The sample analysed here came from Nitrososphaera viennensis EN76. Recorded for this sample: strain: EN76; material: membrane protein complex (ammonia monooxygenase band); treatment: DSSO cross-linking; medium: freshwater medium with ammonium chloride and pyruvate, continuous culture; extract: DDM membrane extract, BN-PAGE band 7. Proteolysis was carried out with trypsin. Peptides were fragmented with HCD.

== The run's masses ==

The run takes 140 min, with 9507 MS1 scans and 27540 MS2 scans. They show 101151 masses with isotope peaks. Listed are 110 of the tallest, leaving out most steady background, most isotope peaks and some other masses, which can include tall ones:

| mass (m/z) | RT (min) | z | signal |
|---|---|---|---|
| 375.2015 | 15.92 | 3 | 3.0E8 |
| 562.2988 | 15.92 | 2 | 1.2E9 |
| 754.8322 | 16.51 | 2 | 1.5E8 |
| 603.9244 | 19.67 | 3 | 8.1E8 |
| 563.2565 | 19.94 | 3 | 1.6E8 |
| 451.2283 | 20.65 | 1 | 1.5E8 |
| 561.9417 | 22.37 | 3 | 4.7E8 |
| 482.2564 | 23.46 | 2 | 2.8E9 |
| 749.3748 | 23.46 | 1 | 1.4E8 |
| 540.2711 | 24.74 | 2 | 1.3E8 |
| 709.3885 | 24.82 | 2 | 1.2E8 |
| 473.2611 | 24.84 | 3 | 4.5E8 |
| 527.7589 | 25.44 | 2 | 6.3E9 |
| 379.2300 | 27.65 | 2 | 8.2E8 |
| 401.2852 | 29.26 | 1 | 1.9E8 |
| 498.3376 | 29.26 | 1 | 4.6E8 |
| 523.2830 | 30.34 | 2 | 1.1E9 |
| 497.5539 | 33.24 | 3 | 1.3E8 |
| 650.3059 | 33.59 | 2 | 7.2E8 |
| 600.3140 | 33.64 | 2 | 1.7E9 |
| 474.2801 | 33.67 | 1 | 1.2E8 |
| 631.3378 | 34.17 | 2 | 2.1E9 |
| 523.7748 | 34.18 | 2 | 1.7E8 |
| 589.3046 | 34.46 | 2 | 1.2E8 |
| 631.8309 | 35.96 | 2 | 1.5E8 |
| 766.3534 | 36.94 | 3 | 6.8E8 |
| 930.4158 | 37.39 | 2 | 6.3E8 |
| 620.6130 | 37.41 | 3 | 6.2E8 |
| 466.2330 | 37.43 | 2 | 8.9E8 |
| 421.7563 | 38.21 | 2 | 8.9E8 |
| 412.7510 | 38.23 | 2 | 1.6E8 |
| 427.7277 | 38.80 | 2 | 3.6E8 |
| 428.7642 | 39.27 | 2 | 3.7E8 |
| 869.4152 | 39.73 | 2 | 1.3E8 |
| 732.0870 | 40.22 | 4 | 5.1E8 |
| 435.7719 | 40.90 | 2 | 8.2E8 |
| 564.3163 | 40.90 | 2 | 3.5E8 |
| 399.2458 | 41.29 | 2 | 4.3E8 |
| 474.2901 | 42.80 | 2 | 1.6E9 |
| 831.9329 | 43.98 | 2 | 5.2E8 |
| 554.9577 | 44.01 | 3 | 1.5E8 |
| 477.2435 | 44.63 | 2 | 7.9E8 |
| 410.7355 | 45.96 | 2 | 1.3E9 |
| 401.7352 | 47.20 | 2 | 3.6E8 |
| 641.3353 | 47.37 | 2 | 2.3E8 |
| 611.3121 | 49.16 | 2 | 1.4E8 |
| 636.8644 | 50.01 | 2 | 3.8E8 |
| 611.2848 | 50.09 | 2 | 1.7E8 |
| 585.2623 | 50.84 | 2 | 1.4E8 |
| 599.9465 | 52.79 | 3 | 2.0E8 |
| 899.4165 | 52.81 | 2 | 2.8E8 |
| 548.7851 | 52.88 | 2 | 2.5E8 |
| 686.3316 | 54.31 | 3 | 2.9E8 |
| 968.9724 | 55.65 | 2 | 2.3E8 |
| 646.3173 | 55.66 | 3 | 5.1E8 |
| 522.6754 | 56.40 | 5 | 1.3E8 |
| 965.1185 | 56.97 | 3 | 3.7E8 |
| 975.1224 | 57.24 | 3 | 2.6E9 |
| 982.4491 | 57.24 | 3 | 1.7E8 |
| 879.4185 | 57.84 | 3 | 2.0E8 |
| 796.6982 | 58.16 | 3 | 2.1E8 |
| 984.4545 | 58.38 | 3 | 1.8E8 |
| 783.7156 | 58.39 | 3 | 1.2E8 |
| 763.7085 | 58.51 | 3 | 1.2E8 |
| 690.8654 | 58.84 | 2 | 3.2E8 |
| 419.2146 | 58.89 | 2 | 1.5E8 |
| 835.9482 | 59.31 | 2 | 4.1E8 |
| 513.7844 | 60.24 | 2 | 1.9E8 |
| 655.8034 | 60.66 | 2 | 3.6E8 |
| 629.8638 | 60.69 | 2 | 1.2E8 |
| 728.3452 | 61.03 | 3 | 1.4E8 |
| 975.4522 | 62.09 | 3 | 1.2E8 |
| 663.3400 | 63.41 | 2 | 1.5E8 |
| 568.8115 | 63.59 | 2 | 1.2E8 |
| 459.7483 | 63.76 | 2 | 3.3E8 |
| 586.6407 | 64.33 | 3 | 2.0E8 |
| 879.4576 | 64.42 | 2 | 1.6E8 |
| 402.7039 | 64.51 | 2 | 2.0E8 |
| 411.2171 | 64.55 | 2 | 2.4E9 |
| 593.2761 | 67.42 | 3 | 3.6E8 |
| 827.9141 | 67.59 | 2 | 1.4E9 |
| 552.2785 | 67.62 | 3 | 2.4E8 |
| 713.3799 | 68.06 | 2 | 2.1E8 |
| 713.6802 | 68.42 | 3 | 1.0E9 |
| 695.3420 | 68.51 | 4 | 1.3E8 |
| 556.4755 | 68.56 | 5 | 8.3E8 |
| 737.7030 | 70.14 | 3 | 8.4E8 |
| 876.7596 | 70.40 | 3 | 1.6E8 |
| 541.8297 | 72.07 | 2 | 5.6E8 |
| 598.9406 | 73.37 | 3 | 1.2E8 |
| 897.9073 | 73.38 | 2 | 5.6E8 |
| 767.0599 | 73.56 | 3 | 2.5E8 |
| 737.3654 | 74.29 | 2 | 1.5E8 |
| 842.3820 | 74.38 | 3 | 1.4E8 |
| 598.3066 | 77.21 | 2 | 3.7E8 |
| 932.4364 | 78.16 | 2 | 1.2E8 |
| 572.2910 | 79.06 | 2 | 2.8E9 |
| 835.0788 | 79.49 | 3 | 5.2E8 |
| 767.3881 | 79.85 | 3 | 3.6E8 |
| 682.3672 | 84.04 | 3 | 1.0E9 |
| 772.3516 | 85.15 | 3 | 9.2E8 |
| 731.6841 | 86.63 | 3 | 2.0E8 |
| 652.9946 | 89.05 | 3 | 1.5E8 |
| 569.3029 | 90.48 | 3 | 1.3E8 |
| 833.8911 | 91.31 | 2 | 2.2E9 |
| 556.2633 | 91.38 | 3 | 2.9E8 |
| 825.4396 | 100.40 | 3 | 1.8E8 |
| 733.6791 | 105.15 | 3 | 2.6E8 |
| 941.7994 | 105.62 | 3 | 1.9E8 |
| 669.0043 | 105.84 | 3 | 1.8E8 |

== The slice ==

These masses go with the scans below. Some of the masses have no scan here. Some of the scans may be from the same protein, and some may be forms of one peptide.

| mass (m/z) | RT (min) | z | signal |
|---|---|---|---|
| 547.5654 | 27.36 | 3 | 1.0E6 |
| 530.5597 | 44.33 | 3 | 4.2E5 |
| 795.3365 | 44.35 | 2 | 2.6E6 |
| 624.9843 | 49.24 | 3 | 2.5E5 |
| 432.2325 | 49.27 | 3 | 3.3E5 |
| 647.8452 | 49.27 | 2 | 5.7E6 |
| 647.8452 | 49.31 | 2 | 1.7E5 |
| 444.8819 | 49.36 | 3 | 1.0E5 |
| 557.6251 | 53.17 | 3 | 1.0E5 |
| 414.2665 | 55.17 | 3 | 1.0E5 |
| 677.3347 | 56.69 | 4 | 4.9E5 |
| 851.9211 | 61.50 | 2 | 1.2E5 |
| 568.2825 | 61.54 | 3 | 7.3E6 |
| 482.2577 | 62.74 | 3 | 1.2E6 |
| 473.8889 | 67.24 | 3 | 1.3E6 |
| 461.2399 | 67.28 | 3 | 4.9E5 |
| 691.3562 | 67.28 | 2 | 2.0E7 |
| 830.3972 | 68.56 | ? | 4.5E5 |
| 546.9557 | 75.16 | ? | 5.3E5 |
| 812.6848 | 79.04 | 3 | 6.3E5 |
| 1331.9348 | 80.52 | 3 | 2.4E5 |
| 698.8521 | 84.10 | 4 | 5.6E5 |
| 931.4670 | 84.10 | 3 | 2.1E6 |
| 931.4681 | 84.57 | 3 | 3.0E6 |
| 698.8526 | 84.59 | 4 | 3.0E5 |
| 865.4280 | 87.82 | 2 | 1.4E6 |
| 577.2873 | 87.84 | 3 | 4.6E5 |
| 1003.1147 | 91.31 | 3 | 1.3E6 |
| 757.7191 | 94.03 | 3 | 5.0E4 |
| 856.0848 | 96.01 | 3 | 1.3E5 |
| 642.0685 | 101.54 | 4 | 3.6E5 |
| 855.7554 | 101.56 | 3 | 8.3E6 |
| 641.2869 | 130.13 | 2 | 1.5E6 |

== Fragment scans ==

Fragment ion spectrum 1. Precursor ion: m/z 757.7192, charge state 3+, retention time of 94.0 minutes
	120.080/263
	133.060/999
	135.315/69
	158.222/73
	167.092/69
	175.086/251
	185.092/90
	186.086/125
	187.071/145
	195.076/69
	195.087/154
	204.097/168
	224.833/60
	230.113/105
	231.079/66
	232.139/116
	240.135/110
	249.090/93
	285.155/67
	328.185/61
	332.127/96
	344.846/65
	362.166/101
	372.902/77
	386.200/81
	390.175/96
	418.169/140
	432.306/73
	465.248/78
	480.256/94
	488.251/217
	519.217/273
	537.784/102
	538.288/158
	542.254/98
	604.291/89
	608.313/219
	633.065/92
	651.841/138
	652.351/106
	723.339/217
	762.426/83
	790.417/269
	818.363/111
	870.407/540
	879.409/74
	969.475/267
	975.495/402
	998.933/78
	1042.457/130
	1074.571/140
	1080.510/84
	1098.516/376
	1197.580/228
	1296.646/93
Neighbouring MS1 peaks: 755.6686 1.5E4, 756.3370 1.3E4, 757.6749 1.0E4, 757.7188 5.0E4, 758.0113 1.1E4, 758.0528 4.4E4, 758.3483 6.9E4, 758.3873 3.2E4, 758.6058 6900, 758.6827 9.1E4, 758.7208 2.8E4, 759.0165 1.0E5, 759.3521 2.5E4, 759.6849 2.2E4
Match: GHPIGATGVGQVVEVFDQFTGR
Confidence: confident
Peak annotations:
870.407,y7
975.495,b11
1098.516,y9
790.417,b9
969.475,y8
120.080,immonium F
1197.580,y10
608.313,y5
488.251,b11++
723.339,y6
195.087,b2
1074.571,b12
651.841,b14++
186.086,internal GQ
232.139,y2
230.113,internal GAT
537.784,b12++
480.256,y4
1296.646,y11
1080.510,y9-H2O
762.426,a9
167.092,a2
285.155,internal VGQ
328.185,internal VVE

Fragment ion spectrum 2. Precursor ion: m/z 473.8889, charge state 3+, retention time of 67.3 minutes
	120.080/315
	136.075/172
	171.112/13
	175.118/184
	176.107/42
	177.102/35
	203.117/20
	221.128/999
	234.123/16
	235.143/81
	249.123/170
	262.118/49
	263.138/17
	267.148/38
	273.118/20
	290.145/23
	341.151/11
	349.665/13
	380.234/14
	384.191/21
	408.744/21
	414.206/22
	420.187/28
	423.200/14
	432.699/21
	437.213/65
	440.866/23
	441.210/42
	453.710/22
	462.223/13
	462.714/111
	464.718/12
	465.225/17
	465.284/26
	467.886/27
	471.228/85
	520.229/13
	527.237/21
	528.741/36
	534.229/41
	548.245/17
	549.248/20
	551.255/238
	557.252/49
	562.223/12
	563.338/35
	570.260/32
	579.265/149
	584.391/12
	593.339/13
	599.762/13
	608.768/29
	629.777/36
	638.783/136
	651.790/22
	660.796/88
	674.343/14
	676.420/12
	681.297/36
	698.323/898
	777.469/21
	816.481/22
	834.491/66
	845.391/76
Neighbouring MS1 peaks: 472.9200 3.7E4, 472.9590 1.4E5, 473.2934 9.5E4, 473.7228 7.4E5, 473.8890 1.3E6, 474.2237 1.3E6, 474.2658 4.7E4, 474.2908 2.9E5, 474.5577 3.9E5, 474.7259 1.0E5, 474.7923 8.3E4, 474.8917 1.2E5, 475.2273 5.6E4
Match: none found

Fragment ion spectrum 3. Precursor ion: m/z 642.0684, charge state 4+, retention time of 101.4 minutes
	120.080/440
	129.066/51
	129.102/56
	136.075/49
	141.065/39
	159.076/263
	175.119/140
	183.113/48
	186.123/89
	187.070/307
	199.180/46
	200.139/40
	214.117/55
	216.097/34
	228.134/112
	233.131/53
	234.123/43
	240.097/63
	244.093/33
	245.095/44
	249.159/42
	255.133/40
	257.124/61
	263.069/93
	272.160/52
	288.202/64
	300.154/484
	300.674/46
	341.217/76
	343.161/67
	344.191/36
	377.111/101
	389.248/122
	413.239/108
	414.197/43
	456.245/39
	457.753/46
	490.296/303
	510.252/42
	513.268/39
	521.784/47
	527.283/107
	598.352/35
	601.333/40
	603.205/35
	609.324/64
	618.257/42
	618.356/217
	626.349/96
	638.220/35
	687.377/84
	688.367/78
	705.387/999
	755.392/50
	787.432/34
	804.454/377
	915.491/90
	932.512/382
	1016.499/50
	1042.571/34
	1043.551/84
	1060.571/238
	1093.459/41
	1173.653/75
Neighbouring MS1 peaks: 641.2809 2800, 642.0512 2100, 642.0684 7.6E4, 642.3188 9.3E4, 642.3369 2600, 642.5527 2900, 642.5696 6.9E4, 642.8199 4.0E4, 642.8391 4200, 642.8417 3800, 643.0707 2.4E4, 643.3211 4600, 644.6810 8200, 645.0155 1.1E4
Match: DAILNVENFNDM(+15.99)IQQVSQTTLR
Confidence: confident
Peak annotations:
705.387,y6
300.154,b3
120.080,immonium F
932.512,y8
804.454,y7
187.070,b2
490.296,y4
159.076,a2
1060.571,y9
618.356,y5
175.119,y1
389.248,y3
228.134,internal LN
413.239,b4
527.283,b5
377.111,internal NDM(+15.99)
626.349,b6
263.069,internal DM(+15.99)
915.491,y8-NH3
186.123,y3-H2O++
687.377,y6-H2O
1043.551,y9-NH3
341.217,internal ILN
1173.653,y10
343.161,internal NVE
609.324,b6-NH3
288.202,y2
257.124,internal QQ
214.117,internal NV
272.160,a3
1016.499,b9
755.392,b7
521.784,y9-H2O++
300.674,y5-H2O++
457.753,y8-H2O++
510.252,b5-NH3
200.139,internal LN-CO
601.333,y5-NH3
456.245,internal LNVE
344.191,y6-H2O++
598.352,a6
787.432,y7-NH3
216.097,internal SQ
244.093,internal EN

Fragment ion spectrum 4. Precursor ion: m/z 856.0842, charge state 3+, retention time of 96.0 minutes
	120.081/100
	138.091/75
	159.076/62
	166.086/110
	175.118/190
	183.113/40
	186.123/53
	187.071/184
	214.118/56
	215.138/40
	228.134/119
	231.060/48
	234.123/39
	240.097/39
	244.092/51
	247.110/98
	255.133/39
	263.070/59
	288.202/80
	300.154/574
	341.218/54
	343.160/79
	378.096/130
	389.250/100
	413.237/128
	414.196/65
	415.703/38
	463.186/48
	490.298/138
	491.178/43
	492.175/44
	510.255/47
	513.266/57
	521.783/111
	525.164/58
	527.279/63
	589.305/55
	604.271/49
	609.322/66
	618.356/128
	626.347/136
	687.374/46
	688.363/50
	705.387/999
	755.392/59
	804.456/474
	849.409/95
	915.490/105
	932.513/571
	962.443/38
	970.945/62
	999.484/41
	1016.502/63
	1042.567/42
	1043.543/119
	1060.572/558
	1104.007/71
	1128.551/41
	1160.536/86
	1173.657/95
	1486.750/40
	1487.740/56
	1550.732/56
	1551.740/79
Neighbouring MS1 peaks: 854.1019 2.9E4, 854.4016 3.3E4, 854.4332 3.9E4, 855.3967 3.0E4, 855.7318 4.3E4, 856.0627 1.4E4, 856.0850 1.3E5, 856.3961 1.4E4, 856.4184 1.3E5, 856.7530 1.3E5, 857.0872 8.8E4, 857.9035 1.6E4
Against scan 3, the neutral mass is about 0.99 Da heavier. The peaks in common include that scan's y3, y4, y5, y6, y7, y8, y9 and y10.
Match: DAILNVENFN(+0.98)DM(+15.99)IQQVSQTTLR
Confidence: fairly confident
Peak annotations:
705.387,y6
300.154,b3
932.513,y8
1060.572,y9
804.456,y7
175.118,y1
187.071,b2
490.298,y4
626.347,b6
378.096,internal N(+0.98)DM(+15.99)
413.237,b4
618.356,y5
1043.543,y9-NH3
228.134,internal LN
521.783,y9-H2O++
915.490,y8-NH3
389.250,y3
120.081,immonium F
1173.657,y10
849.409,y14++
288.202,y2
343.160,internal NVE
1551.740,y13 iso1
609.322,b6-NH3
527.279,b5
1016.502,b9
159.076,a2
970.945,y16++
755.392,b7
263.070,internal DM(+15.99)
525.164,internal FN(+0.98)DM(+15.99)
214.118,internal NV
1550.732,y13
341.218,internal ILN
186.123,y3-H2O++
244.092,internal EN
688.363,y6-NH3
231.060,internal N(+0.98)D
510.255,b5-NH3
687.374,y6-H2O
491.178,internal N(+0.98)DM(+15.99)I
1042.567,y9-H2O
999.484,b9-NH3
215.138,internal TL
1486.750,y13-CH4SO
962.443,y16-NH3++

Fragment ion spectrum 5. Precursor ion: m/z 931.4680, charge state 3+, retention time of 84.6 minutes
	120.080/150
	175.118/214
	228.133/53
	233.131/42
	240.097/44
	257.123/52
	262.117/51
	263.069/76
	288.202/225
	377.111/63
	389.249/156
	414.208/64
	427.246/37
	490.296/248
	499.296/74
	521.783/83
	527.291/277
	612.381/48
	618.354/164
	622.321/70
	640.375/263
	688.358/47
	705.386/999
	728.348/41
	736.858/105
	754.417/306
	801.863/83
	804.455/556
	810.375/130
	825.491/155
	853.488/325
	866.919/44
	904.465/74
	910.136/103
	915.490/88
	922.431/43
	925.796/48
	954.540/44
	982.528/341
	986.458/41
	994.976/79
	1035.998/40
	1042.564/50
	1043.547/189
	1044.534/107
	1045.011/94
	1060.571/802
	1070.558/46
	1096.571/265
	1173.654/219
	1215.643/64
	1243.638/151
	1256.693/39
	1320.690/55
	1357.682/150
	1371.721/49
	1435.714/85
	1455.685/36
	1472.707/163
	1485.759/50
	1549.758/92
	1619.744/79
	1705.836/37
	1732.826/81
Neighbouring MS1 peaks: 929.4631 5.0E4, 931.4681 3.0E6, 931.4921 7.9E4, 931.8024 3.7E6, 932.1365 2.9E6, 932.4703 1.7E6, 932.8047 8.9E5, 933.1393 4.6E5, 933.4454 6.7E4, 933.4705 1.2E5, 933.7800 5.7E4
Against scan 3, the neutral mass is about 227.14 Da heavier. Shared peaks include scan 3's y2, y3, y4, y5, y6, y7, y9 and y10. Shifted by that mass: that scan's b2 to 414.208 (b4 here), b3 to 527.291 (b5 here), b4 to 640.375 (b6 here), b5 to 754.417 (b7 here), b6 to 853.488 (b8 here).
Match: ARDAILNVENFNDM(+15.99)IQQVSQTTLR
Confidence: confident
Peak annotations:
705.386,y6
1060.571,y9
804.455,y7
982.528,b9
853.488,b8
754.417,b7
527.291,b5
1096.571,b10
640.375,b6
490.296,y4
288.202,y2
1173.654,y10
175.118,y1
1043.547,y9-NH3
618.354,y5
1472.707,b13
389.249,y3
825.491,a8
1243.638,b11
120.080,immonium F
1357.682,b12
810.375,b14++
736.858,b13++
910.136,p-CH4SO+++
1549.758,y13
915.490,y8-NH3
1435.714,y12
801.863,b14-NH3++
521.783,y9-H2O++
1732.826,b15
994.976,b17++
1619.744,b14
263.069,internal DM(+15.99)
499.296,a5
622.321,b11++
414.208,b4
1215.643,a11
377.111,internal NDM(+15.99)
1320.690,y11
228.133,internal LN
257.123,internal QQ
262.117,internal NF
1042.564,y9-H2O
1485.759,y13-CH4SO
1371.721,y12-CH4SO
925.796,p-NH3+++
612.381,a6
688.358,y6-NH3
866.919,b15++
922.431,b16-NH3++
728.348,b13-NH3++
986.458,b17-NH3++
1035.998,b18-NH3++
1256.693,y11-CH4SO
427.246,b8++
1455.685,b13-NH3

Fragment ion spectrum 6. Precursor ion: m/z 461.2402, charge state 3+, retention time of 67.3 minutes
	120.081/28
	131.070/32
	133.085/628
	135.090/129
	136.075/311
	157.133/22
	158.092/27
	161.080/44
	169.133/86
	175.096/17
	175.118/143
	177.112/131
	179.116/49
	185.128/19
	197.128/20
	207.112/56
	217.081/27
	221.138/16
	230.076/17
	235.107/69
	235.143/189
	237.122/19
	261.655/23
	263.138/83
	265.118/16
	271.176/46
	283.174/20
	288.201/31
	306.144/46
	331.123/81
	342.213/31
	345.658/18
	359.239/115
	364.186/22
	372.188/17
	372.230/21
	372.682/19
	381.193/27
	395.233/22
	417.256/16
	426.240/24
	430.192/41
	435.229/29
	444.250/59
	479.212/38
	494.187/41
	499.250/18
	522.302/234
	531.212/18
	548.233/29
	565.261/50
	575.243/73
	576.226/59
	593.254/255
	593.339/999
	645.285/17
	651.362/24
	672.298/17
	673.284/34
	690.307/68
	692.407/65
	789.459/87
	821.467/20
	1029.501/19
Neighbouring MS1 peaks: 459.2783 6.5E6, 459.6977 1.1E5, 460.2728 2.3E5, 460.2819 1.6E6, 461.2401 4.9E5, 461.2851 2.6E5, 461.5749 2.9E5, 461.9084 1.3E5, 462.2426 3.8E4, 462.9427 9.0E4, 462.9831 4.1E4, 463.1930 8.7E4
Match: VYTDNPVAYALR
Confidence: confident
Peak annotations:
593.339,y5
136.075,immonium Y
593.254,b5
522.302,y4
235.143,a2
175.118,y1
359.239,y3
789.459,y7
169.133,internal PV-CO
263.138,b2
331.123,internal TDN
575.243,b5-H2O
235.107,internal AY
690.307,b6
692.407,y6
576.226,b5-NH3
207.112,internal AY-CO
565.261,a5
306.144,internal AYA
271.176,y2-NH3
494.187,internal YTDN
479.212,b4
673.284,b6-NH3
288.201,y2
342.213,y3-NH3
217.081,internal TD
158.092,y1-NH3
261.655,y4++
364.186,b3
157.133,internal AL-CO
395.233,y7++
197.128,internal PV
237.122,internal YT-CO
185.128,internal AL
230.076,internal DN
672.298,b6-H2O
265.118,internal YT

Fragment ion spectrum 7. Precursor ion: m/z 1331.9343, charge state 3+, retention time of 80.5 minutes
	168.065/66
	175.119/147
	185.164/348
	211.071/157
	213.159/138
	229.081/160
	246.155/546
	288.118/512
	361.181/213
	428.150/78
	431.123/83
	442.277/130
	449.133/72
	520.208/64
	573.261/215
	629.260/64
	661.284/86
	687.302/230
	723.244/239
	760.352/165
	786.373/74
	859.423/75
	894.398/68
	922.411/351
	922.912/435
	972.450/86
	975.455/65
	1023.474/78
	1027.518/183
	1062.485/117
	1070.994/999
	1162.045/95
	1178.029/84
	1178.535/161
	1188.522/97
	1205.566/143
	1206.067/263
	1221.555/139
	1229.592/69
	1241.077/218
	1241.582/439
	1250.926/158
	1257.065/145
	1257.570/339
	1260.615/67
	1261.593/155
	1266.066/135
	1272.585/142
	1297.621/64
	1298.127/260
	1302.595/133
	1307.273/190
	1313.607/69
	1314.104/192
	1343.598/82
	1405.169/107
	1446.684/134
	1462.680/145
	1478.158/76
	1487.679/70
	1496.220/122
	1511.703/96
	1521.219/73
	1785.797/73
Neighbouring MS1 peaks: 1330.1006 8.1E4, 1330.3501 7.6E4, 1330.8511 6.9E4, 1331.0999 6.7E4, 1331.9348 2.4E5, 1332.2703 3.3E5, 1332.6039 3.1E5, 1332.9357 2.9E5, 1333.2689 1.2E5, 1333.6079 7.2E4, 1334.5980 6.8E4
Match: none found

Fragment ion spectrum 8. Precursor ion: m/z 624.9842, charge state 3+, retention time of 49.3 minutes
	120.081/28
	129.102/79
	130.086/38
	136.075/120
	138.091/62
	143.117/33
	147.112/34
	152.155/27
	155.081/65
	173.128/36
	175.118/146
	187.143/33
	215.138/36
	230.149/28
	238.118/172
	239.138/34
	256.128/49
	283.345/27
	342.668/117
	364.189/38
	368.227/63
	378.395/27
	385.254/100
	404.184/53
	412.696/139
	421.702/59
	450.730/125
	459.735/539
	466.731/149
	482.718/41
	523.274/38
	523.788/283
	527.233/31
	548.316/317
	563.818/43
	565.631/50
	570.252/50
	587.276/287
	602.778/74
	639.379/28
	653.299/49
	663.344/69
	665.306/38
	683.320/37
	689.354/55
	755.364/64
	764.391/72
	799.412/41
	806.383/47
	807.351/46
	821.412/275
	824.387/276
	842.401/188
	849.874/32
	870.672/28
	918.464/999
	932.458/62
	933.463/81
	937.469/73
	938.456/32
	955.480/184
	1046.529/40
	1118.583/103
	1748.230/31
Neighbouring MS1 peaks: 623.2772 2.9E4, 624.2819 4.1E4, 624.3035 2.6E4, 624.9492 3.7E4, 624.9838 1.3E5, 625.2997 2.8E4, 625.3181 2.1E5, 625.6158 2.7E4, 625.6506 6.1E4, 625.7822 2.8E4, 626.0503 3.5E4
Match: TKGDANPASIPGTDYPIR
Confidence: confident
Peak annotations:
918.464,y8
459.735,y8++
548.316,y4
587.276,b6
824.387,b9-H2O
821.412,y7
842.401,b9
955.480,b10
238.118,internal PAS-H2O
175.118,y1
412.696,b9-H2O++
450.730,y8-H2O++
136.075,immonium Y
342.668,b7++
1118.583,y10
385.254,y3
937.469,b10-H2O
764.391,y6
663.344,y5
155.081,internal PG
755.364,b8
368.227,y3-NH3
421.702,b9++
570.252,b6-NH3
256.128,internal PAS
938.456,b10-NH3
230.149,b2

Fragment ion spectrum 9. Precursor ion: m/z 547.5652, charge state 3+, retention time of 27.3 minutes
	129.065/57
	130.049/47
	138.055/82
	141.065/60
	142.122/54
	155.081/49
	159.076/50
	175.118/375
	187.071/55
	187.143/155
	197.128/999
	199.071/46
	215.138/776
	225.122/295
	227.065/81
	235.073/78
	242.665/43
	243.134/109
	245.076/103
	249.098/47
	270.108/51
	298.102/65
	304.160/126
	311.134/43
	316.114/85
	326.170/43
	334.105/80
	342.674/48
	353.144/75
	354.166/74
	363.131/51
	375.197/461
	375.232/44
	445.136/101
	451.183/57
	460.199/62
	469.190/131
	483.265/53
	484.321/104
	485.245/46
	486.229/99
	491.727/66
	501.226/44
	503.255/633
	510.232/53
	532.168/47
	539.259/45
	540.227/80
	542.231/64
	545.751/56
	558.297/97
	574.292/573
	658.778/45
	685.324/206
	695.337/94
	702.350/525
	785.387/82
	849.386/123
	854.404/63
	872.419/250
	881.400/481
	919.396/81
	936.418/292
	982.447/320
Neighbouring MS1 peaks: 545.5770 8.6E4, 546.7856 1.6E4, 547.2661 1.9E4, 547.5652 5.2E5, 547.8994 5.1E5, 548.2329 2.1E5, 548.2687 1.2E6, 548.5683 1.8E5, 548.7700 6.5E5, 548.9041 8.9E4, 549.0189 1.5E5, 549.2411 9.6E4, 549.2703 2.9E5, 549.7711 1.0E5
Match: ELEDAM(+15.99)SM(+15.99)QAQAER
Confidence: confident
Peak annotations:
215.138,a2
503.255,y4
574.292,y5
702.350,y6
375.197,y3
175.118,y1
225.122,b2-H2O
936.418,y8
872.419,y8-CH4SO
685.324,y6-NH3
469.190,b4-H2O
304.160,y2
849.386,y7
243.134,b2
245.076,internal ED
486.229,y4-NH3
316.114,internal EDA
785.387,y7-CH4SO
227.065,internal ED-H2O
919.396,y8-NH3
334.105,internal DAM(+15.99)
540.227,b5-H2O
235.073,internal M(+15.99)S
354.166,b3-H2O
298.102,internal EDA-H2O
542.231,y9++
460.199,y8-NH3++
187.071,internal DA
510.232,y9-CH4SO++
363.131,internal SM(+15.99)Q
159.076,internal DA-CO
342.674,y6-H2O++
485.245,y4-H2O

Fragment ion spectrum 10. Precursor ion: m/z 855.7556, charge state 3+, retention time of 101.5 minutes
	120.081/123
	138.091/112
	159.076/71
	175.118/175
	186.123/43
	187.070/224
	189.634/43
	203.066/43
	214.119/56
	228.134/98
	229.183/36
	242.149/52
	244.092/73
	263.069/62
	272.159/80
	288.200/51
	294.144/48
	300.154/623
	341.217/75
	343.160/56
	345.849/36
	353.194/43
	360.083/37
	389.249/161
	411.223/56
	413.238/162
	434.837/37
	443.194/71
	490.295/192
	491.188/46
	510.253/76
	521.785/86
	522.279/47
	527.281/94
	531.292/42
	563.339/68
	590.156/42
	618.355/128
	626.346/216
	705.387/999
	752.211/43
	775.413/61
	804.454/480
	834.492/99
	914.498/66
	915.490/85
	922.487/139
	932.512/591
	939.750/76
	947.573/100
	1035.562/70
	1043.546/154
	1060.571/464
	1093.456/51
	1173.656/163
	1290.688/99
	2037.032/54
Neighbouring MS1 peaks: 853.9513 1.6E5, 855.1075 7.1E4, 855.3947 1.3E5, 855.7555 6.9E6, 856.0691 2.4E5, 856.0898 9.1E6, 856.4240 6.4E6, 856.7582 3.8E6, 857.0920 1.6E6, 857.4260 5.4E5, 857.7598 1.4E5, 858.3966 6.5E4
The same neutral mass as scan 3, at another charge and at about the same time. Shared peaks include scan 3's y3, y4, y5, y6, y7, y8, y9 and y10.
Match: DAILNVENFNDM(+15.99)IQQVSQTTLR
Confidence: confident
Peak annotations:
705.387,y6
300.154,b3
932.512,y8
804.454,y7
1060.571,y9
187.070,b2
626.346,b6
490.295,y4
175.118,y1
1173.656,y10
413.238,b4
389.249,y3
1043.546,y9-NH3
618.355,y5
120.081,immonium F
228.134,internal LN
527.281,b5
521.785,y9-H2O++
915.490,y8-NH3
272.159,a3
510.253,b5-NH3
341.217,internal ILN
244.092,internal EN
159.076,a2
914.498,y8-H2O
263.069,internal DM(+15.99)
214.119,internal NV
343.160,internal NVE
242.149,internal IQ
288.200,y2
522.279,y9-NH3++
491.188,internal NFND
186.123,y3-H2O++
353.194,y6++

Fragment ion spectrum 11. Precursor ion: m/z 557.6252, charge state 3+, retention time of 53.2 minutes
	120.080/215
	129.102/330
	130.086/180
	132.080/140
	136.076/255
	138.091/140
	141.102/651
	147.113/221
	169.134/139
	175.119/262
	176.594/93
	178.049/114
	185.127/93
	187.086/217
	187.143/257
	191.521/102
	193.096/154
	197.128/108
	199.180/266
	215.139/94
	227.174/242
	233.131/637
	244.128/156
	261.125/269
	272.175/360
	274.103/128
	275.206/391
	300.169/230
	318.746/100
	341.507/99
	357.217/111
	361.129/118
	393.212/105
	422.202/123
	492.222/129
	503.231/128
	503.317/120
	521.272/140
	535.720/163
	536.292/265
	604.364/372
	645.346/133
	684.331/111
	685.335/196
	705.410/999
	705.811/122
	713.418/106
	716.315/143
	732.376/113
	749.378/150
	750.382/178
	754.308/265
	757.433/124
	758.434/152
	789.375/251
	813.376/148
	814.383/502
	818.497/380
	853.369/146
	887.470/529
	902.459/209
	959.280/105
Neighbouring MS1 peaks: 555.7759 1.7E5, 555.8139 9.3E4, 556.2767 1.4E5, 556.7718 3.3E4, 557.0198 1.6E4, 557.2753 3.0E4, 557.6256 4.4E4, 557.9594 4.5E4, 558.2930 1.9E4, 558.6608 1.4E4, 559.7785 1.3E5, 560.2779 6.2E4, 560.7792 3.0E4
Match: M(+15.99)LGYSGEVITTIDKK
Confidence: confident
Peak annotations:
705.410,y6
233.131,a2
275.206,y2
818.497,y7
604.364,y5
129.102,y1-H2O
261.125,b2
536.292,p-CH4SO+++
754.308,b7
136.076,immonium Y
789.375,b8-CH4SO
147.113,y1
902.459,b9-CH4SO
130.086,y1-NH3
853.369,b8
274.103,internal SGE
503.317,y4
197.128,b2-CH4SO

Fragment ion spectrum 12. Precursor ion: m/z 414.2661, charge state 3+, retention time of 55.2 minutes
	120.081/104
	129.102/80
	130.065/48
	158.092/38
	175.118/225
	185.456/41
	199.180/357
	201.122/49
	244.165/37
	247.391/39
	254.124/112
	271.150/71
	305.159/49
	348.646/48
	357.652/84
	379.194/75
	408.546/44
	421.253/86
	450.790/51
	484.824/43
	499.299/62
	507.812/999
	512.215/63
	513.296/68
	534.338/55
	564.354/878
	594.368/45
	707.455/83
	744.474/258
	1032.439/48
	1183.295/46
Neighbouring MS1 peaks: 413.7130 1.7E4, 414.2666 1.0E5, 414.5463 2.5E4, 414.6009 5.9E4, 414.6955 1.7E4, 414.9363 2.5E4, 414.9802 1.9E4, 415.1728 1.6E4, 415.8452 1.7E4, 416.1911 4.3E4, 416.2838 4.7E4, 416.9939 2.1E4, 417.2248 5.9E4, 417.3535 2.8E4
Match: LLPPIRRTFK
Confidence: tentative
Peak annotations:
507.812,y8++
564.354,y9++
199.180,a2
120.081,immonium F
129.102,y1-H2O
499.299,y8-NH3++

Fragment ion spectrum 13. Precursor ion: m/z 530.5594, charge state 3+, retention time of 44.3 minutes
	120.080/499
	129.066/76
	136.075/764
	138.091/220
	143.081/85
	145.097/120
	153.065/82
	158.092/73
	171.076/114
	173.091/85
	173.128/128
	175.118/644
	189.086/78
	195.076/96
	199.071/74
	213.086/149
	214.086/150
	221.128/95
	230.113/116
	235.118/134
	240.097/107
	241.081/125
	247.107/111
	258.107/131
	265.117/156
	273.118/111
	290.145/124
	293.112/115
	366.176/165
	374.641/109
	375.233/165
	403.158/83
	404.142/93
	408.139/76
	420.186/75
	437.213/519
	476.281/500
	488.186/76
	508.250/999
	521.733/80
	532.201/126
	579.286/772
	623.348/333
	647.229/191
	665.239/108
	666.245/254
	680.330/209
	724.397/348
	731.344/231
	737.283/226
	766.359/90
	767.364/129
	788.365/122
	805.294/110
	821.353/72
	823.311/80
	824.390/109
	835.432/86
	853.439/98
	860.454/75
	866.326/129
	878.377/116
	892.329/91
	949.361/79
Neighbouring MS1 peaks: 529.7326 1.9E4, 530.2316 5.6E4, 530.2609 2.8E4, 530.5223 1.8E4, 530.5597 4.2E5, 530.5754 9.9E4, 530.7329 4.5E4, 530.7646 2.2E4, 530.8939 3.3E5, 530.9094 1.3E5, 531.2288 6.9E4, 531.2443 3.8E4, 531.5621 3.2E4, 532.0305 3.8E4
Match: QEYEDTGSTAAFDR
Confidence: confident
Peak annotations:
508.250,y4
579.286,y5
136.075,immonium Y
175.118,y1
437.213,y3
120.080,immonium F
680.330,y6
647.229,b5-H2O
265.117,internal EY-CO
258.107,b2
767.364,y7
532.201,b4-H2O
241.081,b2-NH3
290.145,y2
145.097,internal TA-CO
230.113,a2
293.112,internal EY
171.076,internal ST-H2O
273.118,y2-NH3
805.294,b7-H2O
824.390,y8
665.239,b5
240.097,b2-H2O
404.142,b3-NH3
892.329,b8-H2O
173.091,internal TA
143.081,internal AA
403.158,b3-H2O
823.311,b7
189.086,internal ST
408.139,internal YED
420.186,y3-NH3
158.092,y1-NH3

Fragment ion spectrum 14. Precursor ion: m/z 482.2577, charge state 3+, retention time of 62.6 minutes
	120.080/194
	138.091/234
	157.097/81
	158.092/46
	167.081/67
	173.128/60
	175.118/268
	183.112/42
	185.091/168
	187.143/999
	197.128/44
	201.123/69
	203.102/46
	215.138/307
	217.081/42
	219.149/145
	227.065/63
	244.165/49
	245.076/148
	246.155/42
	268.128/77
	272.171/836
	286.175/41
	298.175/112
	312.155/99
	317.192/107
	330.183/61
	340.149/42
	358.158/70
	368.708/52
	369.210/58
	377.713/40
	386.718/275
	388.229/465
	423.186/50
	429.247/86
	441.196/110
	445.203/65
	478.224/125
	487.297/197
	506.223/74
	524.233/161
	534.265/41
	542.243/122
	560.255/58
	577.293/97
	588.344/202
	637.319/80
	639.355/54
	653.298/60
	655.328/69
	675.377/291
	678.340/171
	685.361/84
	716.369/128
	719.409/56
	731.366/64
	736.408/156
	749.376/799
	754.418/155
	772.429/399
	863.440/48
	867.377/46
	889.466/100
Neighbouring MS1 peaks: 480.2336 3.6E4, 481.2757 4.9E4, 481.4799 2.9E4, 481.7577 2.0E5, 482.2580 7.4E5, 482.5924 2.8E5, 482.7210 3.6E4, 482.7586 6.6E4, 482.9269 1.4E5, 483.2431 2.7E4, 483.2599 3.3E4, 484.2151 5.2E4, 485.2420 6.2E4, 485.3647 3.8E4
Match: EDITTIPSTVAAAR
Confidence: confident
Peak annotations:
388.229,y4
772.429,y8
675.377,y7
386.718,y8++
175.118,y1
588.344,y6
487.297,y5
754.418,y8-H2O
245.076,b2
542.243,b5-H2O
298.175,internal IPS
441.196,b4-H2O
317.192,y3
358.158,b3
655.328,b6-H2O
227.065,b2-H2O
560.255,b5
158.092,y1-NH3
340.149,b3-H2O
246.155,y2
217.081,a2
377.713,y8-H2O++

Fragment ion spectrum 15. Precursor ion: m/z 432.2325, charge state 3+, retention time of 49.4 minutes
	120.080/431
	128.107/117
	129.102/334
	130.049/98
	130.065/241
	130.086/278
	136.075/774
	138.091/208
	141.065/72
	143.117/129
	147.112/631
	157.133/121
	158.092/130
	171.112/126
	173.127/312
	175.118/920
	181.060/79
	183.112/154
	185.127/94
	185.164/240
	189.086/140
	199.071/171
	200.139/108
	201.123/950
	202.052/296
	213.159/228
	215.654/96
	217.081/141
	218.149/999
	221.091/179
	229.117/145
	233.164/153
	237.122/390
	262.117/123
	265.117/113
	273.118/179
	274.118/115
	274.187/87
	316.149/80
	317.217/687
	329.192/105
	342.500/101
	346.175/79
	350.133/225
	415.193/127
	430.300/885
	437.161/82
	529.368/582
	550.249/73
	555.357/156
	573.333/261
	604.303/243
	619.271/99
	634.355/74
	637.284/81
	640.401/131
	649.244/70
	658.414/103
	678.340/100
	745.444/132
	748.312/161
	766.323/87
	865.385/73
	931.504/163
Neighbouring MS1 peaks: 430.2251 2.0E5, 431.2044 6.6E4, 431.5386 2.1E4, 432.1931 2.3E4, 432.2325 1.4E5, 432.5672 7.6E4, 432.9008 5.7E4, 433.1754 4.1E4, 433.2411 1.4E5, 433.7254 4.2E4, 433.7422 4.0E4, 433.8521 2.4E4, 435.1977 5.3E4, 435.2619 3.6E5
Match: VTYGESEVLVAK
Confidence: confident
Peak annotations:
218.149,y2
201.123,b2
430.300,y4
136.075,immonium Y
317.217,y3
147.112,y1
529.368,y5
237.122,internal TY-CO
129.102,y1-H2O
173.127,a2
130.086,y1-NH3
185.164,internal VL-CO
213.159,internal VL
350.133,internal YGE
221.091,internal YG
199.071,internal ES-H2O
931.504,y9
748.312,b7-H2O
183.112,b2-H2O
229.117,internal EV
217.081,internal ES
189.086,internal ES-CO
745.444,y7
640.401,y6-H2O
143.117,internal VA-CO
171.112,internal VA
265.117,internal TY
200.139,y2-H2O
658.414,y6
619.271,b6-H2O
215.654,y4++
766.323,b7
637.284,b6
316.149,internal SEV
346.175,b3-H2O
865.385,b8
550.249,b5

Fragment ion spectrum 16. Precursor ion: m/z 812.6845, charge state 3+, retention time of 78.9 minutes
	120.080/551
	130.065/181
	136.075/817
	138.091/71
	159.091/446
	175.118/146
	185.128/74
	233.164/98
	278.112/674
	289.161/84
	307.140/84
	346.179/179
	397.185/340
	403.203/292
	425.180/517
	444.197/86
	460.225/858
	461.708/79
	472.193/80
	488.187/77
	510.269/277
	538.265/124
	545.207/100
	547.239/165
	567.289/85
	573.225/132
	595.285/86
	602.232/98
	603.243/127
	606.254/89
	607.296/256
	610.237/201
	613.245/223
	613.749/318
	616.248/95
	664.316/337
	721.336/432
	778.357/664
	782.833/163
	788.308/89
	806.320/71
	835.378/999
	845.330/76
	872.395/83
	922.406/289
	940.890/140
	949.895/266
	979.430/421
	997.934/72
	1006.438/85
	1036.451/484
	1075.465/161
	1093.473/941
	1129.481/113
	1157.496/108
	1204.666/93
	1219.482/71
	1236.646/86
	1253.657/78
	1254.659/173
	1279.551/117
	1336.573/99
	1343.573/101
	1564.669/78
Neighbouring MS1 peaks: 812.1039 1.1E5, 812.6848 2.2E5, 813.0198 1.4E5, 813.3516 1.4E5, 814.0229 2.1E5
Match: GGYFIGGGYGGGGGWGGGSGGGGFGGGGGR
Confidence: confident
Peak annotations:
835.378,y11
1093.473,y15
460.225,y6
136.075,immonium Y
278.112,b3
778.357,y10
120.080,immonium F
425.180,b4
1036.451,y14
159.091,immonium W
721.336,y9
979.430,y13
397.185,a4
664.316,y8
403.203,y5
922.406,y12
510.269,a5
949.895,y25++
607.296,y7
346.179,y4
547.239,y15++
782.833,y21++
1075.465,y15-H2O
175.118,y1
940.890,y25-H2O++
538.265,b5
1279.551,y16
1157.496,b14
1343.573,b15
1336.573,y17
595.285,b6
1006.438,y26++
567.289,a6
289.161,y3
872.395,b9
461.708,y12++
1564.669,y21

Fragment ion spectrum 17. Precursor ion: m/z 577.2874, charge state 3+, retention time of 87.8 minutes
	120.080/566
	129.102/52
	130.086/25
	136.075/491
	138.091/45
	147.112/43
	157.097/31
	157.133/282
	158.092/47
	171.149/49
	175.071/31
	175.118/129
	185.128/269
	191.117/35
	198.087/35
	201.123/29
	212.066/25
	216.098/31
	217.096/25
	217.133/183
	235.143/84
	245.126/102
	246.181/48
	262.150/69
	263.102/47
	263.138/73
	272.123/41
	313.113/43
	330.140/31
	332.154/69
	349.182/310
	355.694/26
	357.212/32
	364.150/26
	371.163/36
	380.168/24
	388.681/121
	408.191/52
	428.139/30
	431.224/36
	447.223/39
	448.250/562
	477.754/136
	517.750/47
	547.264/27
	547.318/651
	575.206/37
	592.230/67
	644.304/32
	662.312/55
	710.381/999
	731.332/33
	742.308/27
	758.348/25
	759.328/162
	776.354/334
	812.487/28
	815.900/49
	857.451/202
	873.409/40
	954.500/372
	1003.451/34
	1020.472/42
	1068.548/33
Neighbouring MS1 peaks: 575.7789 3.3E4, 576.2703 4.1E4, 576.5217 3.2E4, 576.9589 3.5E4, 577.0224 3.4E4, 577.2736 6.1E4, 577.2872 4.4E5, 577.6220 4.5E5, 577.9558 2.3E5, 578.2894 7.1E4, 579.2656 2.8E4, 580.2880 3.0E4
Match: LAFDTNNPFYVVSSR
Confidence: confident
Peak annotations:
710.381,y6
547.318,y5
120.080,immonium F
448.250,y4
136.075,immonium Y
954.500,y8
776.354,b7
349.182,y3
157.133,a2
185.128,b2
857.451,y7
759.328,b7-NH3
477.754,y8++
175.118,y1
245.126,y2-NH3
235.143,internal YV-CO
263.138,internal YV
262.150,y2
332.154,y3-NH3
662.312,b6
408.191,internal PFY
158.092,y1-NH3
263.102,internal FD
1020.472,b9
873.409,b8
447.223,b4
431.224,y4-NH3
198.087,internal TN-H2O
1003.451,b9-NH3
1068.548,y9
644.304,b6-H2O
330.140,internal TNN
216.098,internal TN
175.071,internal SS
355.694,y6++
364.150,internal FDT
758.348,b7-H2O

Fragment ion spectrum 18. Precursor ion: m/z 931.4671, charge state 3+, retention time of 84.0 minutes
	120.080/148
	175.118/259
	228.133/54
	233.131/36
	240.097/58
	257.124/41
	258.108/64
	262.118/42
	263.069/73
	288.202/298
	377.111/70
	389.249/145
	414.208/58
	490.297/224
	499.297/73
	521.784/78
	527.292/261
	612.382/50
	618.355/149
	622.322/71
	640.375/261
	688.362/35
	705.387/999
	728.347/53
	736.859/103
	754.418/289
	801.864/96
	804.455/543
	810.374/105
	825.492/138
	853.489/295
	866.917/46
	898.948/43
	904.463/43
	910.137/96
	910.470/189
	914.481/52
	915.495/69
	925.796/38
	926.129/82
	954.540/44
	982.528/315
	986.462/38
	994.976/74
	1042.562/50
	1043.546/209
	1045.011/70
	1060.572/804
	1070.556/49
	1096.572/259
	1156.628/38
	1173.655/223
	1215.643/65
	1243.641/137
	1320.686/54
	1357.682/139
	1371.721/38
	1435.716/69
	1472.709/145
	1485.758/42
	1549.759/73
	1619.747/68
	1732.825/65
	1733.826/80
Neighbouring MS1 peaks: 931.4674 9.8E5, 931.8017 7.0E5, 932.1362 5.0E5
Same precursor as scan 5. Shared peaks include that scan's y5, y6, y7, y9, y10, y11, y12 and y13.
Match: ARDAILNVENFNDM(+15.99)IQQVSQTTLR
Confidence: confident
Peak annotations:
705.387,y6
1060.572,y9
804.455,y7
982.528,b9
288.202,y2
853.489,b8
754.418,b7
640.375,b6
527.292,b5
175.118,y1
1096.572,b10
490.297,y4
1173.655,y10
1043.546,y9-NH3
910.470,p-CH4SO+++ iso1
618.355,y5
120.080,immonium F
389.249,y3
1472.709,b13
1357.682,b12
825.492,a8
1243.641,b11
810.374,b14++
736.859,b13++
801.864,b14-NH3++
910.137,p-CH4SO+++
926.129,p-NH3+++ iso1
1733.826,b15 iso1
521.784,y9-H2O++
994.976,b17++
263.069,internal DM(+15.99)
1549.759,y13
499.297,a5
622.322,b11++
377.111,internal NDM(+15.99)
1435.716,y12
1619.747,b14
1215.643,a11
1732.825,b15
414.208,b4
1320.686,y11
228.133,internal LN
728.347,b13-NH3++
1042.562,y9-H2O
612.382,a6
866.917,b15++
954.540,a9
1485.758,y13-CH4SO
262.118,internal NF
257.124,internal QQ
925.796,p-NH3+++
986.462,b17-NH3++
1371.721,y12-CH4SO
1156.628,y10-NH3
688.362,y6-NH3

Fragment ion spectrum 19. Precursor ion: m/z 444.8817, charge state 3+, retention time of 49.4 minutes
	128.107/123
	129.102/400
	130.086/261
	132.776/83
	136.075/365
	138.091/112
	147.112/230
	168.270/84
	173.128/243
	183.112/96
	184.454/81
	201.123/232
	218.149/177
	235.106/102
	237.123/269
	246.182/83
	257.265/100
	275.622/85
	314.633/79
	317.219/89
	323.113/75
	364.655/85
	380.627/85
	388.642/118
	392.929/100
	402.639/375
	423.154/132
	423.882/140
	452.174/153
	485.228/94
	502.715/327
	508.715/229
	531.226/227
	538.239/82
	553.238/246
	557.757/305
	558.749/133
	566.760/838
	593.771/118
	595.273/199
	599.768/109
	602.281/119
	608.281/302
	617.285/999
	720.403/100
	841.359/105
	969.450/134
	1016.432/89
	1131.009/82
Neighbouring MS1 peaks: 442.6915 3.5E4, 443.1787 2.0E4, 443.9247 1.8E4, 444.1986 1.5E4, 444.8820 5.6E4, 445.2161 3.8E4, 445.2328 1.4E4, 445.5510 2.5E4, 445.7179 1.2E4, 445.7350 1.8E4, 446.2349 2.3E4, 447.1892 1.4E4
Against scan 15, this peptide measures about 37.95 Da heavier. Recurring here: that scan's b2, y1, y2 and y3. Shifted by that mass: that scan's y9 to 969.450.
Match: VTYGESEVLVAK plus a calcium ion in place of two protons (+37.947 Da), site not determined
Confidence: fairly confident
Peak annotations:
617.285,y11++
566.760,y10++
129.102,y1-H2O
136.075,immonium Y
557.757,y10-H2O++
608.281,y11-H2O++
130.086,y1-NH3
173.128,a2
201.123,b2
147.112,y1
218.149,y2
969.450,y9
183.112,b2-H2O
485.228,y9++
1016.432,b9
317.219,y3

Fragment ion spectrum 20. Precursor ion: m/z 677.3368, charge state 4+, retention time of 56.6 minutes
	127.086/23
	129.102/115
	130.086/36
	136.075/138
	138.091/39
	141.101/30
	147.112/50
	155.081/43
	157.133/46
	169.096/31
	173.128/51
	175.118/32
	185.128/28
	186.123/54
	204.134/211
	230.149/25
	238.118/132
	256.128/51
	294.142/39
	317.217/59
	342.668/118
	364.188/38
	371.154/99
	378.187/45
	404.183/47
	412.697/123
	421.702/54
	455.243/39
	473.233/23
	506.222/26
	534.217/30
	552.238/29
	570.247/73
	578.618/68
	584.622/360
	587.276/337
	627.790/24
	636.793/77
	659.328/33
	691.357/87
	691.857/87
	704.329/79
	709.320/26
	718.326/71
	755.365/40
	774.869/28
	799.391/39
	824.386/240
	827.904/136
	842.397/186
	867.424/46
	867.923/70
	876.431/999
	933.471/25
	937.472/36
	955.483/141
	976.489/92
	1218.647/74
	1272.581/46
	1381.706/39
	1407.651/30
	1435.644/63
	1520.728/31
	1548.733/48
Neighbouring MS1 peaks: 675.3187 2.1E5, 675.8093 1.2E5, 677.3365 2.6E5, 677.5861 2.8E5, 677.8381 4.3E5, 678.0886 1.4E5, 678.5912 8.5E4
Relative to scan 8, the neutral mass is about 833.39 Da heavier. Shared peaks include scan 8's b2, b6, b7++, b8, b9, b9++ and b10. Moved by the same mass, divided by the ion's charge: scan 8's y3 to 1218.647 (y10 here), y4 to 1381.706 (y11 here), y8++ to 876.431 (y15++ here).
Match: TKGDANPASIPGTDYPIREENYIGK
Confidence: confident
Peak annotations:
876.431,y15++
584.622,y15+++
587.276,b6
824.386,b9-H2O
204.134,y2
842.397,b9
955.483,b10
136.075,immonium Y
827.904,y14++
238.118,internal PAS-H2O
412.697,b9-H2O++
342.668,b7++
129.102,y1-H2O
371.154,internal PGTD
976.489,y17++
691.857,y11++ iso1
691.357,y11++
1218.647,y10
570.247,b6-NH3
867.923,y15-NH3++
317.217,y3
421.702,b9++
186.123,y2-H2O
256.128,internal PAS
147.112,y1
867.424,y15-H2O++
378.187,b8++
155.081,internal PG
755.365,b8
1381.706,y11
799.391,y13++
294.142,b6++
937.472,b10-H2O
130.086,y1-NH3
169.096,internal PA
534.217,internal PGTDY
141.101,internal PA-CO
230.149,b2
473.233,b5
127.086,internal PG-CO

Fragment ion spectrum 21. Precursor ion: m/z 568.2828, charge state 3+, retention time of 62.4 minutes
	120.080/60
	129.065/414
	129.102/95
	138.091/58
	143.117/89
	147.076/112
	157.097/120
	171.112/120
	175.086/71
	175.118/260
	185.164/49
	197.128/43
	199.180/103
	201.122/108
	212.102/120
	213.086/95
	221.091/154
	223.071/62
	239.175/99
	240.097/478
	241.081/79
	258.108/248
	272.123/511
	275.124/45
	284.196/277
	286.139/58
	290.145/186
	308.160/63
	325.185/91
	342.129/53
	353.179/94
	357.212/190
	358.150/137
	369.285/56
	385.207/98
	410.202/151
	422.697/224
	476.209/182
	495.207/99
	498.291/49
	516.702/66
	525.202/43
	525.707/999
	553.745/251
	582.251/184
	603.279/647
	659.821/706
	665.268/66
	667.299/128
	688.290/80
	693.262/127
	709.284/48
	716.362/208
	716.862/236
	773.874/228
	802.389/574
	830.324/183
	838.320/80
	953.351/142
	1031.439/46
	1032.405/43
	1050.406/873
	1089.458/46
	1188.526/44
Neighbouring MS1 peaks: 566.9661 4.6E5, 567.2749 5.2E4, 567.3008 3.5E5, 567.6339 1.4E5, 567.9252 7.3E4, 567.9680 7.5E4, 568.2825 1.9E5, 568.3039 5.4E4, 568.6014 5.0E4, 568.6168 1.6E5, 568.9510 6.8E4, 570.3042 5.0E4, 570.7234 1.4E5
Match: VGDIIVFDRPDGEDR
Confidence: confident
Peak annotations:
659.821,y11++
603.279,y10++
802.389,y14++
272.123,b3
175.118,y1
553.745,y9++
716.862,y12++ iso1
773.874,y13++
422.697,y7++
716.362,y12++
357.212,a4
290.145,y2
476.209,y4
157.097,b2
385.207,b4
129.102,a2
688.290,y6
120.080,immonium F
286.139,internal GDI
498.291,b5
1089.458,y9-NH3
1188.526,y10-NH3

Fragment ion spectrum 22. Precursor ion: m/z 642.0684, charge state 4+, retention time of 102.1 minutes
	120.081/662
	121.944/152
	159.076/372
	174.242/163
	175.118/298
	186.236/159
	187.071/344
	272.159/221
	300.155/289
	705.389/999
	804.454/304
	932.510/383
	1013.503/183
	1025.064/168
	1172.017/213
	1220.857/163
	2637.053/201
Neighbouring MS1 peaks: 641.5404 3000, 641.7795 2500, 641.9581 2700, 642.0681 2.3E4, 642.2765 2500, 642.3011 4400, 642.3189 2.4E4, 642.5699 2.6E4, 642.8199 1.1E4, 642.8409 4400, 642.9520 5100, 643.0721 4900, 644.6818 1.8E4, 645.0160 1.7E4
The same precursor as scan 3. Recurring here: that scan's b2, b3, y1, y6, y7 and y8.
Match: DAILNVENFNDM(+15.99)IQQVSQTTLR
Confidence: fairly confident
Peak annotations:
705.389,y6
120.081,immonium F
932.510,y8
159.076,a2
187.071,b2
804.454,y7
175.118,y1
300.155,b3
272.159,a3

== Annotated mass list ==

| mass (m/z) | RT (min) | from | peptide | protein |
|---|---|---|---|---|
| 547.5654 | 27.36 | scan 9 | ELEDAM(+15.99)SM(+15.99)QAQAER | Stomatin-like protein (A0A060HG84) |
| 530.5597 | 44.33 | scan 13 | QEYEDTGSTAAFDR | TPM domain-containing protein (A0A060HHE5) |
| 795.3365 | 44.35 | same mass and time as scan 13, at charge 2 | QEYEDTGSTAAFDR | TPM domain-containing protein (A0A060HHE5) |
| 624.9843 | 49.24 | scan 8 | TKGDANPASIPGTDYPIR | Putative signal peptidase I (A0A060HR70) |
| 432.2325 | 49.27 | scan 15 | VTYGESEVLVAK | Stomatin-like protein (A0A060HG84) |
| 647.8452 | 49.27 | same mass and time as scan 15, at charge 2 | VTYGESEVLVAK | Stomatin-like protein (A0A060HG84) |
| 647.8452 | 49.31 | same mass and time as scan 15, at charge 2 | VTYGESEVLVAK | Stomatin-like protein (A0A060HG84) |
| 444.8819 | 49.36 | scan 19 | VTYGESEVLVAK plus a calcium ion in place of two protons (+37.947 Da), site not determined | Stomatin-like protein (A0A060HG84) |
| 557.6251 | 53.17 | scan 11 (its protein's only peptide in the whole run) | M(+15.99)LGYSGEVITTIDKK | srp54 (rests on one peptide) |
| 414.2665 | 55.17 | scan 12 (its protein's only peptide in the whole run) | LLPPIRRTFK (uncertain) | 5-carboxymethyl-2-hydroxymuconate Delta-isomerase (A0A060HGW9), if the peptide is right (rests on one peptide) |
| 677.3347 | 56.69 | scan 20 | TKGDANPASIPGTDYPIREENYIGK | Putative signal peptidase I (A0A060HR70) |
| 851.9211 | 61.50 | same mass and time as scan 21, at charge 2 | VGDIIVFDRPDGEDR | Putative signal peptidase I (A0A060HR70) |
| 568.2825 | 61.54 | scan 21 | VGDIIVFDRPDGEDR | Putative signal peptidase I (A0A060HR70) |
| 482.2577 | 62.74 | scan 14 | EDITTIPSTVAAAR | Acetoacetyl-CoA thiolase (A0A060HM92) |
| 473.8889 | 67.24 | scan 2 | unlabelled | - |
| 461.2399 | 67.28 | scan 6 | VYTDNPVAYALR | Stomatin-like protein (A0A060HG84) |
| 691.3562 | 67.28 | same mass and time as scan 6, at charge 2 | VYTDNPVAYALR | Stomatin-like protein (A0A060HG84) |
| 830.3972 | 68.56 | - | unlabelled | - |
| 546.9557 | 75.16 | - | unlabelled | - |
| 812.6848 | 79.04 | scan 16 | GGYFIGGGYGGGGGWGGGSGGGGFGGGGGR | TPM domain-containing protein (A0A060HHE5) |
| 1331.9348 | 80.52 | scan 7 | unlabelled | - |
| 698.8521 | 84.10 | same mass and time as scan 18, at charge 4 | ARDAILNVENFNDM(+15.99)IQQVSQTTLR | Stomatin-like protein (A0A060HG84) |
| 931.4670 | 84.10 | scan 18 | ARDAILNVENFNDM(+15.99)IQQVSQTTLR | Stomatin-like protein (A0A060HG84) |
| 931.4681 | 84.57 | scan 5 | ARDAILNVENFNDM(+15.99)IQQVSQTTLR | Stomatin-like protein (A0A060HG84) |
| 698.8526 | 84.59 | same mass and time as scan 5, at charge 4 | ARDAILNVENFNDM(+15.99)IQQVSQTTLR | Stomatin-like protein (A0A060HG84) |
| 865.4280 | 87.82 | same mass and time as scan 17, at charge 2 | LAFDTNNPFYVVSSR | Putative signal peptidase I (A0A060HR70) |
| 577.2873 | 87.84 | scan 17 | LAFDTNNPFYVVSSR | Putative signal peptidase I (A0A060HR70) |
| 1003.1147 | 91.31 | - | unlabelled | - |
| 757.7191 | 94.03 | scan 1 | GHPIGATGVGQVVEVFDQFTGR | Acetoacetyl-CoA thiolase (A0A060HM92) |
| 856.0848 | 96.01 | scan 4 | DAILNVENFN(+0.98)DM(+15.99)IQQVSQTTLR | Stomatin-like protein (A0A060HG84) |
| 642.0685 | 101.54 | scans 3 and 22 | DAILNVENFNDM(+15.99)IQQVSQTTLR | Stomatin-like protein (A0A060HG84) |
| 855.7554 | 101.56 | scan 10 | DAILNVENFNDM(+15.99)IQQVSQTTLR | Stomatin-like protein (A0A060HG84) |
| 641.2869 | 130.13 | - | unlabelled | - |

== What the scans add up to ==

- Scans 1 and 14: 2 peptides of Acetoacetyl-CoA thiolase (NVIE_020330, A0A060HM92). These scans cover residues 251-264 and 332-353 of its 388 residues.
- Scans 3, 4, 5, 6, 9, 10, 15, 18, 19 and 22: 5 peptides of Stomatin-like protein (NVIE_014050, A0A060HG84). These scans cover residues 136-159, 209-222, 228-239 and 247-258 of its 318 residues.
- Scans 8, 17, 20 and 21: 4 peptides of Putative signal peptidase I (NVIE_017480, A0A060HR70). These scans cover residues 30-44, 69-83 and 104-128 of its 188 residues.
- Scans 13 and 16: 2 peptides of TPM domain-containing protein (NVIE_017510, A0A060HHE5). These scans cover residues 171-184 and 251-280 of its 288 residues.